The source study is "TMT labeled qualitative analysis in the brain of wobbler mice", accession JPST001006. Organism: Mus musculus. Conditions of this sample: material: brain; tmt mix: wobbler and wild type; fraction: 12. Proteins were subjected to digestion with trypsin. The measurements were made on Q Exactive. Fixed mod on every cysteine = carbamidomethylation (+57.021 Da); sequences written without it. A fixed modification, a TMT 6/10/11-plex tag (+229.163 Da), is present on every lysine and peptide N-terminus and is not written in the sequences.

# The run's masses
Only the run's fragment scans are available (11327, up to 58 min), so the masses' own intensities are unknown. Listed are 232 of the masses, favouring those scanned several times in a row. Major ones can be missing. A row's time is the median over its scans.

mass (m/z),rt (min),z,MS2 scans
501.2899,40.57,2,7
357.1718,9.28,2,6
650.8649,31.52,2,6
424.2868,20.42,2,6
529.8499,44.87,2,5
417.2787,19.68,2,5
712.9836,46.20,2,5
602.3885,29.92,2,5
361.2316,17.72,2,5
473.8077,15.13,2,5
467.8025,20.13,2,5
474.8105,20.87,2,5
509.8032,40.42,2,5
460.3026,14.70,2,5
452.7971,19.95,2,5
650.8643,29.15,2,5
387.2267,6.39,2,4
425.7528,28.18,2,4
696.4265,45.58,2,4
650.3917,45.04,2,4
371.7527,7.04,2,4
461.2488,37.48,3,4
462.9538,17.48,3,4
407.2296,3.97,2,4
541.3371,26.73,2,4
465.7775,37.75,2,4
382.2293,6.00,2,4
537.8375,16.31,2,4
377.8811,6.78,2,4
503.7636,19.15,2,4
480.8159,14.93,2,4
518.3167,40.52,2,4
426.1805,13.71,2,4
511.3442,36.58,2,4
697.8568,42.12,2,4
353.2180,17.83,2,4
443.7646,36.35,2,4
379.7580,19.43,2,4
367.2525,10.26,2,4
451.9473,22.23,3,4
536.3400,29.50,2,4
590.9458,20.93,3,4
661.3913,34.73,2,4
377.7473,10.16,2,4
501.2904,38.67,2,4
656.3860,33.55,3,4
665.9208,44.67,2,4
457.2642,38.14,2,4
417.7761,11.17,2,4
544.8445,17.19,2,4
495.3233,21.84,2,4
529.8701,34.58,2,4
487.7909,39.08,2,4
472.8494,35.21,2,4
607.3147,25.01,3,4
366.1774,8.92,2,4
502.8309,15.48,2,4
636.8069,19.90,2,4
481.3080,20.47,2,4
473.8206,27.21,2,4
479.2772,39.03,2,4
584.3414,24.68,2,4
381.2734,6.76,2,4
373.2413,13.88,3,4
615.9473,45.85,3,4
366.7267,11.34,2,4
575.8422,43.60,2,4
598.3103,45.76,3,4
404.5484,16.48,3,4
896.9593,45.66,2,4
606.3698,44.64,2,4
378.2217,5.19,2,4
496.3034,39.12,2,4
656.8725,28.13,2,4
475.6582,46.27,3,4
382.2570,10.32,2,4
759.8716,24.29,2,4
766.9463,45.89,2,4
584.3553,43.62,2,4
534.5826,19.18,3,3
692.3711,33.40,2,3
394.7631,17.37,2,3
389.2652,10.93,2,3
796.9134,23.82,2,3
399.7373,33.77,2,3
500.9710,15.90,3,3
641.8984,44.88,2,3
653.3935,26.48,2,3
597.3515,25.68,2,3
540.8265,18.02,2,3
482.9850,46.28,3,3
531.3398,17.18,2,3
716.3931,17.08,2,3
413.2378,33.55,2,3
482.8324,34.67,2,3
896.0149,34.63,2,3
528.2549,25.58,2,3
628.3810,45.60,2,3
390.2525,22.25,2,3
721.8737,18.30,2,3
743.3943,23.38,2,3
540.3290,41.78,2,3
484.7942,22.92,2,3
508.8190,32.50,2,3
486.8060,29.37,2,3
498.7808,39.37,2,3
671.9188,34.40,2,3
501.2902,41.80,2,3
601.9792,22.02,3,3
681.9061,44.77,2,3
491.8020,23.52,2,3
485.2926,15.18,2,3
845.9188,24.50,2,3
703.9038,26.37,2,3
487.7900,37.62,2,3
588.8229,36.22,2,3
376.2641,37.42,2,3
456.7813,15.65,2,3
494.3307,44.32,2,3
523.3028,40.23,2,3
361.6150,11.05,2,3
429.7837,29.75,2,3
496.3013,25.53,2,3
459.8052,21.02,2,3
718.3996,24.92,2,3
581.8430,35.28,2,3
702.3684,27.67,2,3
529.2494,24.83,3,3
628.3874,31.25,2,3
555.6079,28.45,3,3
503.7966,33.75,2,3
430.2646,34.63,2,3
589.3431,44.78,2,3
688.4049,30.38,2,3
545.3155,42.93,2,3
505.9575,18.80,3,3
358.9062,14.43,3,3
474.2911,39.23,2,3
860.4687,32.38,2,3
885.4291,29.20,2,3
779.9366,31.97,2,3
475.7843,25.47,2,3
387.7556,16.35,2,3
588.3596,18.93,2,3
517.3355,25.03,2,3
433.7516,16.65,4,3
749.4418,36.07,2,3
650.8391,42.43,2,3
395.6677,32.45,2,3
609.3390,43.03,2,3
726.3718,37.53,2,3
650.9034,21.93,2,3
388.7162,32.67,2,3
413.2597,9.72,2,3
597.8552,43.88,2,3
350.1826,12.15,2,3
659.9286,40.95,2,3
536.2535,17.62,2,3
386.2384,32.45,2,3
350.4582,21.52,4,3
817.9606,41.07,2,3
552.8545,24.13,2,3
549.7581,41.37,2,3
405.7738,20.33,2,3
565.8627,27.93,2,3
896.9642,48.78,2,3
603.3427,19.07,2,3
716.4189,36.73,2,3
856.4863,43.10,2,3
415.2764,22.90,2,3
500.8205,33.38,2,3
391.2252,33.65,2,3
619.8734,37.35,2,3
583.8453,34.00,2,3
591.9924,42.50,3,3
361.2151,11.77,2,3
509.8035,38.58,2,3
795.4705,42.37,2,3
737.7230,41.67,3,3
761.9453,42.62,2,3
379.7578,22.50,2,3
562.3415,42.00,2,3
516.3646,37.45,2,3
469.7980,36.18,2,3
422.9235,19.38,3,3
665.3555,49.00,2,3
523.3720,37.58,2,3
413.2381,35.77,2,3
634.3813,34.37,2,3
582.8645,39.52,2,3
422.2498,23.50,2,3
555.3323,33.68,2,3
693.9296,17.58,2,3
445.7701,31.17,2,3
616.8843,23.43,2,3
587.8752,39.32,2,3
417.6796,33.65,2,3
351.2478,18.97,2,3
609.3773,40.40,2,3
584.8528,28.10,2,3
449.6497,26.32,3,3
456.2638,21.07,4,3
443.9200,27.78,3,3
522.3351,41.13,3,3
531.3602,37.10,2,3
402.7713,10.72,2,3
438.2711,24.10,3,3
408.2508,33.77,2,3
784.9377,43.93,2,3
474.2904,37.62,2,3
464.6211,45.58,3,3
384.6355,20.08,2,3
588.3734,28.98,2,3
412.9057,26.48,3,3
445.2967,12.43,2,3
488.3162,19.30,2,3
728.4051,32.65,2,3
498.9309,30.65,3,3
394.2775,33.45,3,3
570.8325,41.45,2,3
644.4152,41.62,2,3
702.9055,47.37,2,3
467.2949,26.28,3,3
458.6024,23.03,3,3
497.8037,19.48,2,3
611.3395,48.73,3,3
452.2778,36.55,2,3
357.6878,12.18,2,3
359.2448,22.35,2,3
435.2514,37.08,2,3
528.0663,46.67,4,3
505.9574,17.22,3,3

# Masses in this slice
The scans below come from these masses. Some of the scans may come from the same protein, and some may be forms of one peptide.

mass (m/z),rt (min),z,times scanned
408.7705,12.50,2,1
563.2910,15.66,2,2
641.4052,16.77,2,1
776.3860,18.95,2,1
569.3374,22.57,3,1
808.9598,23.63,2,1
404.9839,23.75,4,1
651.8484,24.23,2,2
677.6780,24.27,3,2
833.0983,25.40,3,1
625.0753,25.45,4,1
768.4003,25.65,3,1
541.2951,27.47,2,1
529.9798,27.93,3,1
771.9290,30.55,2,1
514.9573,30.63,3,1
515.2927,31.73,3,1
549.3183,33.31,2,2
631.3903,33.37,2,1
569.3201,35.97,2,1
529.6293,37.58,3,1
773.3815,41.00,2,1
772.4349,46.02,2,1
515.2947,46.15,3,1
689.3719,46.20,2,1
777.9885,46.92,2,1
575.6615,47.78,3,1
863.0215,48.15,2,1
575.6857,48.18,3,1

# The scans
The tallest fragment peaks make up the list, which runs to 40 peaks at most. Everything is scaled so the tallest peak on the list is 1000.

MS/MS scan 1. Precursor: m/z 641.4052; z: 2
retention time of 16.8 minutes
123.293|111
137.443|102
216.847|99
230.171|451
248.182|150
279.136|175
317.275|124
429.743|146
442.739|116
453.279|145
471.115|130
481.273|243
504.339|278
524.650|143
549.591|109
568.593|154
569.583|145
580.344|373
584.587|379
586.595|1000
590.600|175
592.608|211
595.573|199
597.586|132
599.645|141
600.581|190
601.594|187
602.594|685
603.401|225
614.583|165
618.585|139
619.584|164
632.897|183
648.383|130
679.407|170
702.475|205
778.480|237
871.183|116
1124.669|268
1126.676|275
Leading candidate: GGHVVVQK
Estimated probability: 95%
Runners-up: none
Peaks accounted for: 230.171 intact tag; 453.279 a3; 481.273 b3; 504.339 y2; 580.344 b4; 603.401 y3; 632.897 parent-NH3 2+; 679.407 b5; 702.475 y4; 778.480 b6

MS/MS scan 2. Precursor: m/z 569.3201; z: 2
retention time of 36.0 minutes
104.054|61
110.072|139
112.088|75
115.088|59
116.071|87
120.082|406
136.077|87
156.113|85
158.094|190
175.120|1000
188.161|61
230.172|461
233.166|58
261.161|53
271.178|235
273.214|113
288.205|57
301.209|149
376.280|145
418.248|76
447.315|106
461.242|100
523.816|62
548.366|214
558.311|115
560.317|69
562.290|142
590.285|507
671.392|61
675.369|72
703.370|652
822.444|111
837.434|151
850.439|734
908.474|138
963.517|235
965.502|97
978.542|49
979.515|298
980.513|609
Leading candidate: ACELFLR
Estimated probability: 99%
Runners-up: none
Peaks accounted for: 112.088 Imm-R-NH3; 120.082 Imm-F; 158.094 y1-NH3; 175.120 y1; 230.172 intact tag; 233.166 internal LF-CO; 261.161 internal LF; 271.178 y2-NH3; 273.214 a1; 288.205 y2; 301.209 b1; 418.248 y3-NH3; 461.242 b2; 560.317 parent-H2O 2+; 562.290 a3; 590.285 b3; 703.370 b4; 822.444 a5; 837.434 y6; 850.439 b5; 963.517 b6

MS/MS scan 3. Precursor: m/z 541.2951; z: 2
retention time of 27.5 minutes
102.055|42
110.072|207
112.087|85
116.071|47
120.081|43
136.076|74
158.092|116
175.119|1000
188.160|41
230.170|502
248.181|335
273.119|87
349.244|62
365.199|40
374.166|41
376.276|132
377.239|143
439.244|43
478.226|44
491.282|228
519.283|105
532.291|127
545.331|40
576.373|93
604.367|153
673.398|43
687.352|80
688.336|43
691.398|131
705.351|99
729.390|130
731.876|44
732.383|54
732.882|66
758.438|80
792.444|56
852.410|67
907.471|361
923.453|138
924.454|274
Leading candidate: FNISTDR
Estimated probability: 99%
Runners-up: none
Peaks accounted for: 112.087 Imm-R-NH3; 120.081 Imm-F; 158.092 y1-NH3; 175.119 y1; 230.170 intact tag; 273.119 y2-NH3; 349.244 a1; 374.166 y3-NH3; 377.239 b1; 478.226 y4; 491.282 b2; 532.291 parent-H2O 2+; 576.373 a3; 604.367 b3; 691.398 b4; 705.351 y6; 792.444 b5; 907.471 b6

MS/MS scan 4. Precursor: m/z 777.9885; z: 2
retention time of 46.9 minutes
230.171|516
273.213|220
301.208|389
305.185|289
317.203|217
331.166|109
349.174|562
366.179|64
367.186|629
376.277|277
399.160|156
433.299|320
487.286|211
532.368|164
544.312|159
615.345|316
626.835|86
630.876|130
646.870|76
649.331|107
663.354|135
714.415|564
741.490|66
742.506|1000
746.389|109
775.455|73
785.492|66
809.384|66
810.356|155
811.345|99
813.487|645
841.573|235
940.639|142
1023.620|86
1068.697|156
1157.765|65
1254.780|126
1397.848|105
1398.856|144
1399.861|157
Leading candidate: AWGAVVPLVGK
Estimated probability: 99%
Runners-up: none
Peaks accounted for: 230.171 intact tag; 273.213 a1; 301.208 b1; 376.277 y1; 433.299 y2; 487.286 b2; 532.368 y3; 544.312 b3; 615.345 b4; 714.415 b5; 742.506 y5; 785.492 a6; 813.487 b6; 841.573 y6; 940.639 y7; 1023.620 b8; 1068.697 y9; 1254.780 y10

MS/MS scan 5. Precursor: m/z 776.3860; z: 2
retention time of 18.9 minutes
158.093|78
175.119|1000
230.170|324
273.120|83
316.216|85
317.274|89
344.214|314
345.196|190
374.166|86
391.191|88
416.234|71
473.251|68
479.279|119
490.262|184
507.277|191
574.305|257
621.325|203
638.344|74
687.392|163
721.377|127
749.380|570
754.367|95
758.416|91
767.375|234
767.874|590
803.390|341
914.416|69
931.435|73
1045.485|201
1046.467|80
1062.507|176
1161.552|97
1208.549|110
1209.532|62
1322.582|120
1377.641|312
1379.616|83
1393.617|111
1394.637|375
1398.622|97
Leading candidate: NYNQPSEVTDR
Estimated probability: 99%
Runners-up: none
Peaks accounted for: 158.093 y1-NH3; 175.119 y1; 230.170 intact tag; 273.120 y2-NH3; 316.216 a1; 344.214 b1; 374.166 y3-NH3; 391.191 y3; 479.279 a2; 490.262 y4; 507.277 b2; 621.325 b3; 749.380 b4; 767.375 parent-H2O 2+; 767.874 parent-NH3 2+; 803.390 y7; 914.416 y8-NH3; 931.435 y8; 1045.485 y9; 1062.507 b7; 1161.552 b8; 1208.549 y10; 1377.641 b10

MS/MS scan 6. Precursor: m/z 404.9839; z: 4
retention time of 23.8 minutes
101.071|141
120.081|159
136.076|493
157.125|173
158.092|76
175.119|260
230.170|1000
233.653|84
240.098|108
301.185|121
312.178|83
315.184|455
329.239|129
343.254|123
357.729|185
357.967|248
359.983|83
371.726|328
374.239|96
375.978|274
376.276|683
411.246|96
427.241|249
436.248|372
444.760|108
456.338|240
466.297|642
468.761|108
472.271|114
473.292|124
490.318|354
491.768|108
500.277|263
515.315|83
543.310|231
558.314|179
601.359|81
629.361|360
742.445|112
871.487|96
Leading candidate: VHYLEQQNK
Estimated probability: 99%
Runners-up: none
Peaks accounted for: 101.071 Imm-Q; 136.076 Imm-Y; 230.170 intact tag; 233.653 b2 2+; 315.184 b3 2+; 329.239 b1; 371.726 b4 2+; 376.276 y1; 427.241 b5-H2O 2+; 436.248 b5 2+; 466.297 b2; 473.292 y2-NH3; 490.318 y2; 491.768 b6-NH3 2+; 500.277 b6 2+; 629.361 b3; 742.445 b4; 871.487 b5

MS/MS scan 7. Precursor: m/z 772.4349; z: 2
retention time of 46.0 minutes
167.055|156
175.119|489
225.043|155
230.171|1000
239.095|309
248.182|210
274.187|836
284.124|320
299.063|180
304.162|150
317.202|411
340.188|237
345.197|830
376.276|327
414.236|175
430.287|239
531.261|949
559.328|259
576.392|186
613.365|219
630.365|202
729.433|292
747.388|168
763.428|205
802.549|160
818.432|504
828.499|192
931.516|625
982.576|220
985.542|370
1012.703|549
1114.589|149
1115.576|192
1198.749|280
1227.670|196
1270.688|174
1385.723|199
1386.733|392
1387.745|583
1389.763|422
Leading candidate: SLEGMALPLEVR
Estimated probability: 99%
Runners-up: none
Peaks accounted for: 175.119 y1; 230.171 intact tag; 274.187 y2; 317.202 b1; 340.188 internal PLE; 430.287 b2; 559.328 b3; 613.365 y5; 747.388 b5; 763.428 parent-H2O 2+; 818.432 b6; 931.516 b7; 985.542 y9; 1114.589 y10; 1227.670 y11; 1270.688 b10

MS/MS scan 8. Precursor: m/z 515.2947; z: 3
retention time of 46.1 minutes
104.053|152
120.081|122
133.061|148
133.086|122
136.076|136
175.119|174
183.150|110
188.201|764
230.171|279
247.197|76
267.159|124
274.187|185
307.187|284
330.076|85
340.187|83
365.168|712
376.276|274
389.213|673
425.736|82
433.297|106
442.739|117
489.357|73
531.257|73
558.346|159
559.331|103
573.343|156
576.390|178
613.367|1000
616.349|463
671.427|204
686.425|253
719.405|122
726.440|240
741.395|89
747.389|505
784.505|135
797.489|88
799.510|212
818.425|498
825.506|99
Same neutral mass as scan 7, in a different charge state and at about the same time. Shared peaks include that scan's b3, b5, b6, y1, y2 and y5.
Leading candidate: SLEGMALPLEVR
Estimated probability: 99%
Runners-up: none
Peaks accounted for: 104.053 Imm-M; 175.119 y1; 230.171 intact tag; 274.187 y2; 307.187 y5 2+; 340.187 internal PLE; 559.331 b3; 613.367 y5; 616.349 b4; 747.389 b5; 797.489 y7; 818.425 b6

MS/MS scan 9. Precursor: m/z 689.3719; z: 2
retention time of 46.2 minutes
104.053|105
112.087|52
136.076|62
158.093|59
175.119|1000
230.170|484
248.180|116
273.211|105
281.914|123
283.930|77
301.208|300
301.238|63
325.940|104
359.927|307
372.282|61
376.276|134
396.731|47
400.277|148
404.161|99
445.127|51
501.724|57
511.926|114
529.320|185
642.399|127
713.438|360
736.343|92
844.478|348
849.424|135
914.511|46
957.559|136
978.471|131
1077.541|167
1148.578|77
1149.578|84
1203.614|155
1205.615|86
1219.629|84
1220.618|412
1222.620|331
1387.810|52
Leading candidate: AVELAMIMDR
Estimated probability: 99%
Runners-up: none
Peaks accounted for: 104.053 Imm-M; 112.087 Imm-R-NH3; 158.093 y1-NH3; 175.119 y1; 230.170 intact tag; 273.211 a1; 301.208 b1; 372.282 a2; 400.277 b2; 404.161 y3-NH3; 529.320 b3; 642.399 b4; 713.438 b5; 736.343 y6; 844.478 b6; 849.424 y7; 957.559 b7; 978.471 y8; 1077.541 y9; 1203.614 b9

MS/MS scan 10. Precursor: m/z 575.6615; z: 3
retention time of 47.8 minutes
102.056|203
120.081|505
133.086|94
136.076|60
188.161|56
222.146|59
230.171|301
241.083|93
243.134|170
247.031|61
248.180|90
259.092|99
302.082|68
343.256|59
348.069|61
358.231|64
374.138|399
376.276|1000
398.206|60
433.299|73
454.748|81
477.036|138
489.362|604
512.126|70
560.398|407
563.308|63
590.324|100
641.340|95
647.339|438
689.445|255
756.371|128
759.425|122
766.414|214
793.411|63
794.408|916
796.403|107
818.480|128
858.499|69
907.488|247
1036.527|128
Leading candidate: QTMGFLEEALK
Estimated probability: 99%
Runners-up: none
Peaks accounted for: 102.056 Imm-E; 120.081 Imm-F; 230.171 intact tag; 241.083 internal EE-H2O; 243.134 internal LE; 259.092 internal EE; 358.231 b1; 376.276 y1; 489.362 y2; 560.398 y3; 590.324 b3; 647.339 b4; 689.445 y4; 766.414 a5; 794.408 b5; 818.480 y5; 907.488 b6; 1036.527 b7

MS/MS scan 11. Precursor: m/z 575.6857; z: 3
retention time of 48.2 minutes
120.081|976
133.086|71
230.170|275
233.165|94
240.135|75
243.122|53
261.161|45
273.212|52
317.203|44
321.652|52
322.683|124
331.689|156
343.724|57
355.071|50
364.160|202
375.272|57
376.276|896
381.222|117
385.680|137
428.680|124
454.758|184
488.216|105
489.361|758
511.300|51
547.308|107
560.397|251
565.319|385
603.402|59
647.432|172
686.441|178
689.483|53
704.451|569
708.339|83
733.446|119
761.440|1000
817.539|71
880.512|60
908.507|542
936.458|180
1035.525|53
Leading candidate: SFTPVFLGSALK
Estimated probability: 99%
Runners-up: none
Peaks accounted for: 120.081 Imm-F; 230.170 intact tag; 233.165 internal FL-CO; 261.161 internal FL; 317.203 b1; 343.724 y5-H2O 2+; 376.276 y1; 489.361 y2; 547.308 b3-H2O; 560.397 y3; 565.319 b3; 647.432 y4; 686.441 y5-H2O; 704.451 y5; 733.446 a5; 761.440 b5; 817.539 y6; 880.512 a6; 908.507 b6

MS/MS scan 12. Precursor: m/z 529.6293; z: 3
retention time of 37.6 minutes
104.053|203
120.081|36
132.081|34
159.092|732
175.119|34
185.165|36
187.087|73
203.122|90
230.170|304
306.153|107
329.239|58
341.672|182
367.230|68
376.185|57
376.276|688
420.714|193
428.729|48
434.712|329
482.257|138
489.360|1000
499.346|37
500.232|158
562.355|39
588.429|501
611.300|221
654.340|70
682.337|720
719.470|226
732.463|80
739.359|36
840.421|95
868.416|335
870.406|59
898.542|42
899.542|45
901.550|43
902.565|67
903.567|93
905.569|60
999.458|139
Leading candidate: HDEAWMVLK
Estimated probability: 99%
Runners-up: none
Peaks accounted for: 104.053 Imm-M; 159.092 Imm-W; 230.170 intact tag; 306.153 b3 2+; 341.672 b4 2+; 367.230 b1; 376.276 y1; 434.712 b5 2+; 482.257 b2; 489.360 y2; 500.232 b6 2+; 588.429 y3; 611.300 b3; 654.340 a4; 682.337 b4; 719.470 y4; 840.421 a5; 868.416 b5; 999.458 b6

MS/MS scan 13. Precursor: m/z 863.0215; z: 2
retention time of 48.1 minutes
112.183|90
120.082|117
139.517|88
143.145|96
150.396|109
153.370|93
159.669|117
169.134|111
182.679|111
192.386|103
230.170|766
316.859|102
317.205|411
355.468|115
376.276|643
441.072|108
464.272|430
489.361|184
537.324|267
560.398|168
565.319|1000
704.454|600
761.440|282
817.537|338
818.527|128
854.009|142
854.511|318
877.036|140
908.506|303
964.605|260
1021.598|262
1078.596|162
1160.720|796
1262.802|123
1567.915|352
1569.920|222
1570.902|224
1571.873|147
Same neutral mass as scan 11, at another charge and at about the same time. Shared peaks include that scan's b3, b5, b6, y1, y2, y3, y5 and y6.
Leading candidate: SFTPVFLGSALK
Estimated probability: 99%
Runners-up: none
Peaks accounted for: 120.082 Imm-F; 230.170 intact tag; 317.205 b1; 376.276 y1; 464.272 b2; 489.361 y2; 537.324 a3; 560.398 y3; 565.319 b3; 704.454 y5; 761.440 b5; 817.537 y6; 854.009 parent-H2O 2+; 854.511 parent-NH3 2+; 908.506 b6; 964.605 y7; 1021.598 b7; 1160.720 y9

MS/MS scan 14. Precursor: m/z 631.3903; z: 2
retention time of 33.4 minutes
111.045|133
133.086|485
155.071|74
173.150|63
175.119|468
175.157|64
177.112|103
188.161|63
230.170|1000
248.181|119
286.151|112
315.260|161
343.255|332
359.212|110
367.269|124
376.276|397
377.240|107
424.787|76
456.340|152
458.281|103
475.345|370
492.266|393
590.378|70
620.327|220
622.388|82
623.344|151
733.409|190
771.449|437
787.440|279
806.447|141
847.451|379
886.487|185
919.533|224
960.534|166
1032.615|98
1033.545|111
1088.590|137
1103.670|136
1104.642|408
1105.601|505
Leading candidate: LLSEDVK
Estimated probability: 50%
Runners-up: LISEDVK (confidence 50%)
Peaks accounted for, taking the likeliest candidate: 230.170 intact tag; 315.260 a1; 343.255 b1; 376.276 y1; 456.340 b2; 475.345 y2; 590.378 y3; 622.388 parent-H2O 2+; 787.440 b5; 806.447 y5; 919.533 y6
Further peaks fit a co-eluting peptide: FDQLNIQR/2 at m/z 631.85, with 175.119 y1; 492.266 b2; 620.327 b3; 733.409 b4; 771.449 y6; 847.451 b5; 960.534 b6; 1088.590 b7

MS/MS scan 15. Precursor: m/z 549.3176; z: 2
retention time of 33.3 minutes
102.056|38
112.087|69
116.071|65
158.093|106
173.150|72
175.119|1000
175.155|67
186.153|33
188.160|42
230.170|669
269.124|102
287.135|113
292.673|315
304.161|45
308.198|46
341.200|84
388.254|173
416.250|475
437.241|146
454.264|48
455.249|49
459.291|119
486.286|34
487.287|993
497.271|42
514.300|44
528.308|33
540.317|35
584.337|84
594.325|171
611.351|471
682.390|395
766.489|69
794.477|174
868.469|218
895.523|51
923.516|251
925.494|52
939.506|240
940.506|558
Leading candidate: WAPPLER
Estimated probability: 98%
Runners-up: none
Peaks accounted for: 102.056 Imm-E; 112.087 Imm-R-NH3; 158.093 y1-NH3; 175.119 y1; 230.170 intact tag; 287.135 y2-NH3; 304.161 y2; 308.198 internal PPL; 388.254 a1; 416.250 b1; 437.241 internal PPLE; 459.291 a2; 487.287 b2; 497.271 y4-NH3; 514.300 y4; 540.317 parent-H2O 2+; 584.337 b3; 594.325 y5-NH3; 611.351 y5; 682.390 y6; 794.477 b5; 895.523 a6; 923.516 b6

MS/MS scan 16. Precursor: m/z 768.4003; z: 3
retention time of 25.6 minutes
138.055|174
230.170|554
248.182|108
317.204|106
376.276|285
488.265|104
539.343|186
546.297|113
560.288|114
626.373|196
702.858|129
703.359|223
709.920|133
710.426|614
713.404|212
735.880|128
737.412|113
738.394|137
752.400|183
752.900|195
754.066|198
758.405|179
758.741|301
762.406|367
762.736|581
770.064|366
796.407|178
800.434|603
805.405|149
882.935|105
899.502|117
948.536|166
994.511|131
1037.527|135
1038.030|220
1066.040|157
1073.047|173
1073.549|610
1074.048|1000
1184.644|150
Leading candidate: SQSWSR[Methyl]GSPSTVSSSYK
Estimated probability: 90%
Runners-up: none
Peaks accounted for: 230.170 intact tag; 317.204 b1; 376.276 y1; 488.265 b6 2+; 539.343 y2; 560.288 b8 2+; 626.373 y3; 702.858 b11 2+; 713.404 y4; 752.400 b12 2+; 752.900 b12 2+ M+1; 762.406 parent-H2O 3+; 762.736 parent-NH3 3+; 800.434 y5; 805.405 b5; 882.935 b15 2+; 899.502 y6; 1184.644 y9

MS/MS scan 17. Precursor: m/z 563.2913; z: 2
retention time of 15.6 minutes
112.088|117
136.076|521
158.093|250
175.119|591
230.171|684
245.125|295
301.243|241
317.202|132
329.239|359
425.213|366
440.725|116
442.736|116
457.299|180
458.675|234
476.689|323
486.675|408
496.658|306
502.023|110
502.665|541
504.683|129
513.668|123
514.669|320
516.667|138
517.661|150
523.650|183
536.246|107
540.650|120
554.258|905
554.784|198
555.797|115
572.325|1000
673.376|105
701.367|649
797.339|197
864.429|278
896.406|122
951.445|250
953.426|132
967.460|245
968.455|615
Leading candidate: VQDEYSR
Estimated probability: 99%
Runners-up: none
Peaks accounted for: 112.088 Imm-R-NH3; 136.076 Imm-Y; 158.093 y1-NH3; 175.119 y1; 230.171 intact tag; 245.125 y2-NH3; 301.243 a1; 329.239 b1; 425.213 y3; 457.299 b2; 536.246 y4-H2O; 554.258 y4; 554.784 parent-NH3 2+; 572.325 b3; 673.376 a4; 701.367 b4; 797.339 y6; 864.429 b5

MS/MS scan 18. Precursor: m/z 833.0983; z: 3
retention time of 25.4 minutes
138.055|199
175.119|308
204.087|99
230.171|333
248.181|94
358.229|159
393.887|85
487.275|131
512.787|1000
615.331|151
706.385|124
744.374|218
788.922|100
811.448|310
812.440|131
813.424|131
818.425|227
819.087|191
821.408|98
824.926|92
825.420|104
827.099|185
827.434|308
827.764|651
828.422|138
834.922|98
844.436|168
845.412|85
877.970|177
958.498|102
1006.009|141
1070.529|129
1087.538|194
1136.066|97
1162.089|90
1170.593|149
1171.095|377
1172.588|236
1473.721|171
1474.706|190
Leading candidate: QEGAETLELSADGRPVTTHTR
Estimated probability: 99%
Runners-up: none
Peaks accounted for: 175.119 y1; 230.171 intact tag; 358.229 b1; 487.275 b2; 512.787 y9 2+; 615.331 b4; 744.374 b5; 811.448 y7; 818.425 y15-NH3 2+; 827.099 parent-H2O 3+; 827.434 parent-NH3 3+; 827.764 parent-NH3 3+ M+1; 834.922 b14-H2O 2+; 845.412 b6; 958.498 b7; 1006.009 y19 2+; 1070.529 y20 2+; 1087.538 b8; 1162.089 b20 2+; 1473.721 b12

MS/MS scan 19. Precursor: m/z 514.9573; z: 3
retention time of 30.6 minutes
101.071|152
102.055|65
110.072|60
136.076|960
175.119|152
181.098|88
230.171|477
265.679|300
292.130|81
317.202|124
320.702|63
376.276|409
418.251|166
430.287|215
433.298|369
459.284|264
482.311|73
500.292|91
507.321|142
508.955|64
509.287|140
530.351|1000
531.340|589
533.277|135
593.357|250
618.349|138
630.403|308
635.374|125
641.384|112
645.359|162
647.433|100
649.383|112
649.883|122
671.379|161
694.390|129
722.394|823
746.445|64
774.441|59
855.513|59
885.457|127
Leading candidate: SIYEYQPGK
Estimated probability: 99%
Runners-up: none
Peaks accounted for: 101.071 Imm-Q; 102.055 Imm-E; 136.076 Imm-Y; 230.171 intact tag; 265.679 y3 2+; 292.130 internal YQ; 317.202 b1; 376.276 y1; 430.287 b2; 433.298 y2; 508.955 parent-H2O 3+; 509.287 parent-NH3 3+; 530.351 y3; 641.384 y4-NH3; 722.394 b4; 885.457 b5

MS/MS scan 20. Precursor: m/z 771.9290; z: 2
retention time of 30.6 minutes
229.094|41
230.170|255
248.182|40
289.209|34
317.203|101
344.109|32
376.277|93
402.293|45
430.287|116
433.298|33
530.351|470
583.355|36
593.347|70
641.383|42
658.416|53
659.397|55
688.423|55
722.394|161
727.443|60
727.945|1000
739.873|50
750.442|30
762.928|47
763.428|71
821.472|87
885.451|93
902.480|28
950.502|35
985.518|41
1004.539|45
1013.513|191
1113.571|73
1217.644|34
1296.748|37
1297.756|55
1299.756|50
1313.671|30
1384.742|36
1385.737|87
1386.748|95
The same neutral mass as scan 19, in a different charge state and at about the same time. Recurring here: scan 19's b1, b2, b4, b5, y1, y2 and y3.
Leading candidate: SIYEYQPGK
Estimated probability: 99%
Runners-up: none
Peaks accounted for: 230.170 intact tag; 289.209 a1; 317.203 b1; 376.277 y1; 402.293 a2; 430.287 b2; 433.298 y2; 530.351 y3; 593.347 b3; 641.383 y4-NH3; 658.416 y4; 722.394 b4; 762.928 parent-H2O 2+; 763.428 parent-NH3 2+; 821.472 y5; 885.451 b5; 950.502 y6; 985.518 a6; 1013.513 b6; 1113.571 y7

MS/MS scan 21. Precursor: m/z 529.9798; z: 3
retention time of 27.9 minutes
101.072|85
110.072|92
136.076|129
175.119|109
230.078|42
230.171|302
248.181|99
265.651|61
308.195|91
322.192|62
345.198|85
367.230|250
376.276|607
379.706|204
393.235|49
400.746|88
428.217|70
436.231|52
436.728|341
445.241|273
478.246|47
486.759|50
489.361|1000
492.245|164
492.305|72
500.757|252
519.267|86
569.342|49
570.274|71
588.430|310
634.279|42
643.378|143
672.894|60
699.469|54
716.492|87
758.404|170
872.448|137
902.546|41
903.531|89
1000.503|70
Leading candidate: HYLDNQVIK
Estimated probability: 99%
Runners-up: none
Peaks accounted for: 101.072 Imm-Q; 110.072 Imm-H; 136.076 Imm-Y; 230.078 internal DN; 230.171 intact tag; 265.651 b2 2+; 322.192 b3 2+; 367.230 b1; 376.276 y1; 379.706 b4 2+; 428.217 b5-NH3 2+; 436.728 b5 2+; 489.361 y2; 492.245 b6-NH3 2+; 500.757 b6 2+; 588.430 y3; 643.378 b3; 699.469 y4-NH3; 716.492 y4; 758.404 b4; 872.448 b5; 1000.503 b6

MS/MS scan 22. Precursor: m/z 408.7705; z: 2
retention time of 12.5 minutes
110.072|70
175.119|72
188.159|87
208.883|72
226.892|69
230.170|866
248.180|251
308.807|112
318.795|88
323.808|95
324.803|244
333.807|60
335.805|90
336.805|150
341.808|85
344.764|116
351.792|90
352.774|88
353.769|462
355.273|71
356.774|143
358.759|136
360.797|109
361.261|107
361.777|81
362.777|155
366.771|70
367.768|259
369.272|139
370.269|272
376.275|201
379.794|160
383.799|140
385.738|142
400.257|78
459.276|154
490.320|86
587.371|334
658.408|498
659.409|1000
Leading candidate: no peptide assigned

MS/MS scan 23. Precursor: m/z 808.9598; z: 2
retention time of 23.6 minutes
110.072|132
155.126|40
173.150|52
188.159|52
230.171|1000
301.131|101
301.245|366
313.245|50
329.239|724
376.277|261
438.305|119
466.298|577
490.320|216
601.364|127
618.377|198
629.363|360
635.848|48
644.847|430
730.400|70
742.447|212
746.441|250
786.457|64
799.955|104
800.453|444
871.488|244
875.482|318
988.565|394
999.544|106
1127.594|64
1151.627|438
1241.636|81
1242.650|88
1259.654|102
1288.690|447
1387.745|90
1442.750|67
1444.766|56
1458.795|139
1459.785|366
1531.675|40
Same neutral mass as scan 6, in a different charge state and at about the same time. Shared peaks include that scan's b1, b2, b3, b4, b5, y1 and y2.
Leading candidate: VHYLEQQNK
Estimated probability: 99%
Runners-up: none
Peaks accounted for: 110.072 Imm-H; 230.171 intact tag; 301.131 internal HY; 301.245 a1; 329.239 b1; 376.277 y1; 438.305 a2; 466.298 b2; 490.320 y2; 601.364 a3; 618.377 y3; 629.363 b3; 635.848 y8-H2O 2+; 644.847 y8 2+; 742.447 b4; 746.441 y4; 799.955 parent-H2O 2+; 800.453 parent-NH3 2+; 871.488 b5; 875.482 y5; 988.565 y6; 999.544 b6; 1127.594 b7; 1151.627 y7; 1241.636 b8; 1242.650 b8 M+1; 1288.690 y8

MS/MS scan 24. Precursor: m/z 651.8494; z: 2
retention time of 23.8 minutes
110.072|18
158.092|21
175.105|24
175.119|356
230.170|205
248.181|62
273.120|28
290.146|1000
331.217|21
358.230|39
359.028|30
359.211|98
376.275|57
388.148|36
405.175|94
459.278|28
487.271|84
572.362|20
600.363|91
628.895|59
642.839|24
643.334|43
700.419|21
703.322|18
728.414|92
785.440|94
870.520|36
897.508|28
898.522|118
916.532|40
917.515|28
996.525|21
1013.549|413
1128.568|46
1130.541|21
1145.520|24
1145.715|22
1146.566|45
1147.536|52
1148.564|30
Leading candidate: EQLQGLN[Deamidated]DR
Estimated probability: 99%
Runners-up: none
Peaks accounted for: 158.092 y1-NH3; 175.119 y1; 230.170 intact tag; 273.120 y2-NH3; 290.146 y2; 331.217 a1; 359.211 b1; 388.148 y3-NH3; 405.175 y3; 459.278 a2; 487.271 b2; 572.362 a3; 600.363 b3; 642.839 parent-H2O 2+; 643.334 parent-NH3 2+; 700.419 a4; 728.414 b4; 785.440 b5; 870.520 a6; 898.522 b6; 996.525 b7-NH3; 1013.549 b7; 1128.568 b8

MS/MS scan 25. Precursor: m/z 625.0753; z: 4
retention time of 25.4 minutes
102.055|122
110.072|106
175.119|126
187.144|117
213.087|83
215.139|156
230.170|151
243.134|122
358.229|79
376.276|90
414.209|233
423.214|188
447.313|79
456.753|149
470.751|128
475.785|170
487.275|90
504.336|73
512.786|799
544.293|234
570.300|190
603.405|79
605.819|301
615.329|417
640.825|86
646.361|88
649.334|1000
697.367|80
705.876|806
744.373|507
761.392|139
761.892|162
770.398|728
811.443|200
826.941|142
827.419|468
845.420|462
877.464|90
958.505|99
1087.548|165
The same neutral mass as scan 18, in a different charge state and at about the same time. Recurring here: that scan's b4, b5, b6, b7, b8, y1, y7 and y9 2+.
Leading candidate: QEGAETLELSADGRPVTTHTR
Estimated probability: 99%
Runners-up: none
Peaks accounted for: 102.055 Imm-E; 110.072 Imm-H; 175.119 y1; 187.144 internal TL-CO; 215.139 internal TL; 230.170 intact tag; 243.134 internal LE; 358.229 b1; 487.275 b2; 512.786 y9 2+; 544.293 b3; 570.300 y10 2+; 605.819 y11 2+; 615.329 b4; 640.825 y12-NH3 2+; 649.334 y12 2+; 697.367 y6-NH3; 705.876 y13 2+; 744.373 b5; 761.392 y14-H2O 2+; 761.892 y14-NH3 2+; 770.398 y14 2+; 811.443 y7; 826.941 y15 2+; 845.420 b6; 877.464 y16 2+; 958.505 b7; 1087.548 b8

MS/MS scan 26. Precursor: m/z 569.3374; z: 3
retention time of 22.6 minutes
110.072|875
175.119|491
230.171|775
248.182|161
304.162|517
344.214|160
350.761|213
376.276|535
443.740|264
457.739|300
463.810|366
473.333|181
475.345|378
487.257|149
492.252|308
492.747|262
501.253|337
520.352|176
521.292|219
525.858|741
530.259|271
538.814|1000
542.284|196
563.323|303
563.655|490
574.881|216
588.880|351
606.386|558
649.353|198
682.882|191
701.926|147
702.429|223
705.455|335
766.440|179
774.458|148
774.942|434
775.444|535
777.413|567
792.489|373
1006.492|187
Leading candidate: IKPEIHPEER
Estimated probability: 99%
Runners-up: none
Peaks accounted for: 110.072 Imm-H; 175.119 y1; 230.171 intact tag; 304.162 y2; 350.761 b2 2+; 463.810 b4 2+; 520.352 b5 2+; 530.259 y4; 563.655 parent-NH3 3+; 588.880 b6 2+; 701.926 b8 2+; 702.429 b8 2+ M+1; 766.440 b9 2+; 1006.492 y8
Further peaks fit a co-eluting peptide: YQQQHSVMVK/3 at m/z 569.32, with 376.276 y1; 475.345 y2; 521.292 b2; 606.386 y3; 649.353 b3; 705.455 y4; 777.413 b4; 792.489 y5

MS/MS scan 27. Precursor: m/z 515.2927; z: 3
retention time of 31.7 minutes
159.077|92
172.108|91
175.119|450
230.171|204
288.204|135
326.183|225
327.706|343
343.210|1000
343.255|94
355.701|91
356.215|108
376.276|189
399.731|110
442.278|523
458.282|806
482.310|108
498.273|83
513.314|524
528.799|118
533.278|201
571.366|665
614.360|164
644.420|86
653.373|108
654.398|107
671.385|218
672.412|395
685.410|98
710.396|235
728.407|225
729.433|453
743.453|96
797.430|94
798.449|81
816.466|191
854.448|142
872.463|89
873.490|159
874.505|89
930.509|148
Leading candidate: LDLTGSGGTAVPAR
Estimated probability: 99%
Runners-up: none
Peaks accounted for: 159.077 internal TG; 172.108 y3 2+; 175.119 y1; 230.171 intact tag; 326.183 y3-NH3; 343.210 y3; 343.255 b1; 355.701 y8-H2O 2+; 442.278 y4; 458.282 b2; 513.314 y5; 571.366 b3; 614.360 y6; 644.420 a4; 653.373 y7-H2O; 654.398 b4-H2O; 671.385 y7; 672.412 b4; 710.396 y8-H2O; 728.407 y8; 729.433 b5; 797.430 y9-H2O; 798.449 b6-H2O; 816.466 b6; 854.448 y10-H2O; 872.463 y10; 873.490 b7; 930.509 b8

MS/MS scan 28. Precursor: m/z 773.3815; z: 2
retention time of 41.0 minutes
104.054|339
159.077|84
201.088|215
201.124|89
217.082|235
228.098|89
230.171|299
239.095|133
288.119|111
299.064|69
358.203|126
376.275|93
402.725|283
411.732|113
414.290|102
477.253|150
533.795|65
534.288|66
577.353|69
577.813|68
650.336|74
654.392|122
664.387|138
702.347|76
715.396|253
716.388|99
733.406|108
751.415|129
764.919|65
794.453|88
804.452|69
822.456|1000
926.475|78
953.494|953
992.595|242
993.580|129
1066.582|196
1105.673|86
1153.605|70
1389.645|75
Leading candidate: LAYSSAMLSSAES
Estimated probability: 99%
Runners-up: none
Peaks accounted for: 104.054 Imm-M; 159.077 internal SA; 201.088 internal AE; 201.124 internal LS; 217.082 y2-H2O; 230.171 intact tag; 288.119 y3-H2O; 414.290 b2; 577.353 b3; 664.387 b4; 733.406 b5-H2O; 751.415 b5; 804.452 b6-H2O; 822.456 b6; 953.494 b7; 1066.582 b8; 1153.605 b9

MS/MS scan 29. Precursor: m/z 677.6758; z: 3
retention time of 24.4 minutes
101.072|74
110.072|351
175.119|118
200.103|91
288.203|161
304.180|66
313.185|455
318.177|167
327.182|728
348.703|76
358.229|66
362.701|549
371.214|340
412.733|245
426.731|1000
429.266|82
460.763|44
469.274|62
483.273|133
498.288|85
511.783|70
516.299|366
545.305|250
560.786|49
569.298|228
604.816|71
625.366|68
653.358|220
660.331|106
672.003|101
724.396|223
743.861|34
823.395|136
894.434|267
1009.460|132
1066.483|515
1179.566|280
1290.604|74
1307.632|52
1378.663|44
Leading candidate: QASHAQLGDAYDQEIR
Estimated probability: 99%
Runners-up: none
Peaks accounted for: 101.072 Imm-Q; 110.072 Imm-H; 175.119 y1; 200.103 internal AQ; 288.203 y2; 313.185 internal AQL; 318.177 b4-H2O 2+; 327.182 b4 2+; 358.229 b1; 362.701 b5 2+; 426.731 b6 2+; 429.266 b2; 483.273 b7 2+; 498.288 b3-H2O; 511.783 b8 2+; 516.299 b3; 545.305 y4; 560.786 b9-NH3 2+; 569.298 b9 2+; 604.816 b10 2+; 625.366 a4; 653.358 b4; 660.331 y5; 672.003 parent-NH3 3+; 724.396 b5; 743.861 b12 2+; 823.395 y6; 894.434 y7; 1009.460 y8; 1066.483 y9; 1179.566 y10; 1290.604 y11-NH3; 1307.632 y11; 1378.663 y12

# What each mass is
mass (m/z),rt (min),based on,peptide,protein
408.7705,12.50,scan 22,not assigned,-
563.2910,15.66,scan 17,VQDEYSR,Sv2a
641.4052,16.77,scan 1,GGHVVVQK,Slc17a7
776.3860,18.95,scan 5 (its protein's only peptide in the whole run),NYNQPSEVTDR,Camkv (rests on one peptide)
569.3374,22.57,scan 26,IKPEIHPEER,Csde1
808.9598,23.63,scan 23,VHYLEQQNK,Nefm
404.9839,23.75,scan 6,VHYLEQQNK,Nefm
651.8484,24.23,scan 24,EQLQGLN[Deamidated]DR,Nefm (or a close relative)
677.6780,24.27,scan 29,QASHAQLGDAYDQEIR,Nefm
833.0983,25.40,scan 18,QEGAETLELSADGRPVTTHTR,Slc17a7
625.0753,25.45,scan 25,QEGAETLELSADGRPVTTHTR,Slc17a7
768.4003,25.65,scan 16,SQSWSR[Methyl]GSPSTVSSSYK,Nefm
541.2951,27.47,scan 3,FNISTDR,Csde1
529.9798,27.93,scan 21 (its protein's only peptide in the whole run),HYLDNQVIK,Sfxn4 (rests on one peptide)
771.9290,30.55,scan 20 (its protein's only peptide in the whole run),SIYEYQPGK,Sorbs1 (rests on one peptide)
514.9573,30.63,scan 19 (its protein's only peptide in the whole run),SIYEYQPGK,Sorbs1 (rests on one peptide)
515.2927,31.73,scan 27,LDLTGSGGTAVPAR,Hspa12a
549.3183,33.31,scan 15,WAPPLER,Slc17a7 (or a close relative)
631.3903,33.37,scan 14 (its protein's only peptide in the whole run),LLSEDVK (I or L uncertain),Ptpn2 (or a close relative) (rests on one peptide)
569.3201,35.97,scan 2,ACELFLR,Exoc8
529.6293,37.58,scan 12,HDEAWMVLK,Sv2a
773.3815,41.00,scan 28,LAYSSAMLSSAES,Nefm
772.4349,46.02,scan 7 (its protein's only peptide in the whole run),SLEGMALPLEVR,Dip2c (rests on one peptide)
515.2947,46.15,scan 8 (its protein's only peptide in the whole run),SLEGMALPLEVR,Dip2c (rests on one peptide)
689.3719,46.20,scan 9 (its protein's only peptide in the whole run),AVELAMIMDR,Cpeb2 (or a close relative) (rests on one peptide)
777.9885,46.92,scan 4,AWGAVVPLVGK,Cyrib
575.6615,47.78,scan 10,QTMGFLEEALK,Exoc8
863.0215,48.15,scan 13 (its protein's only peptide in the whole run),SFTPVFLGSALK,Gfm1 (rests on one peptide)
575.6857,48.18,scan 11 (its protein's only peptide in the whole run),SFTPVFLGSALK,Gfm1 (rests on one peptide)

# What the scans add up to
- Scans 1, 15, 18 and 25: 3 peptides of Vesicular glutamate transporter 1 (Slc17a7, Q3TXX4). These scans cover residues 27-47, 99-106 and 197-203 of its 560 residues. 1 of the peptides could also come from a close relative.
- Scans 2 and 10: 2 peptides of Exocyst complex component 8 (Exoc8, Q6PGF7). These scans cover residues 418-424 and 614-624 of its 716 residues.
- Scans 3 and 26: 2 peptides of Cold shock domain-containing protein E1 (Csde1, Q91W50). These scans cover residues 90-99 and 318-324 of its 798 residues.
- Scans 6, 16, 23, 24, 28 and 29: 5 peptides of Neurofilament medium polypeptide (Nefm, P08553). These scans cover residues 37-53, 61-73, 101-109, 117-125 and 138-153 of its 848 residues. 1 of the peptides could also come from a close relative.
- Scans 12 and 17: 2 peptides of Synaptic vesicle glycoprotein 2A (Sv2a, Q9JIS5). These scans cover residues 37-43 and 367-375 of its 742 residues.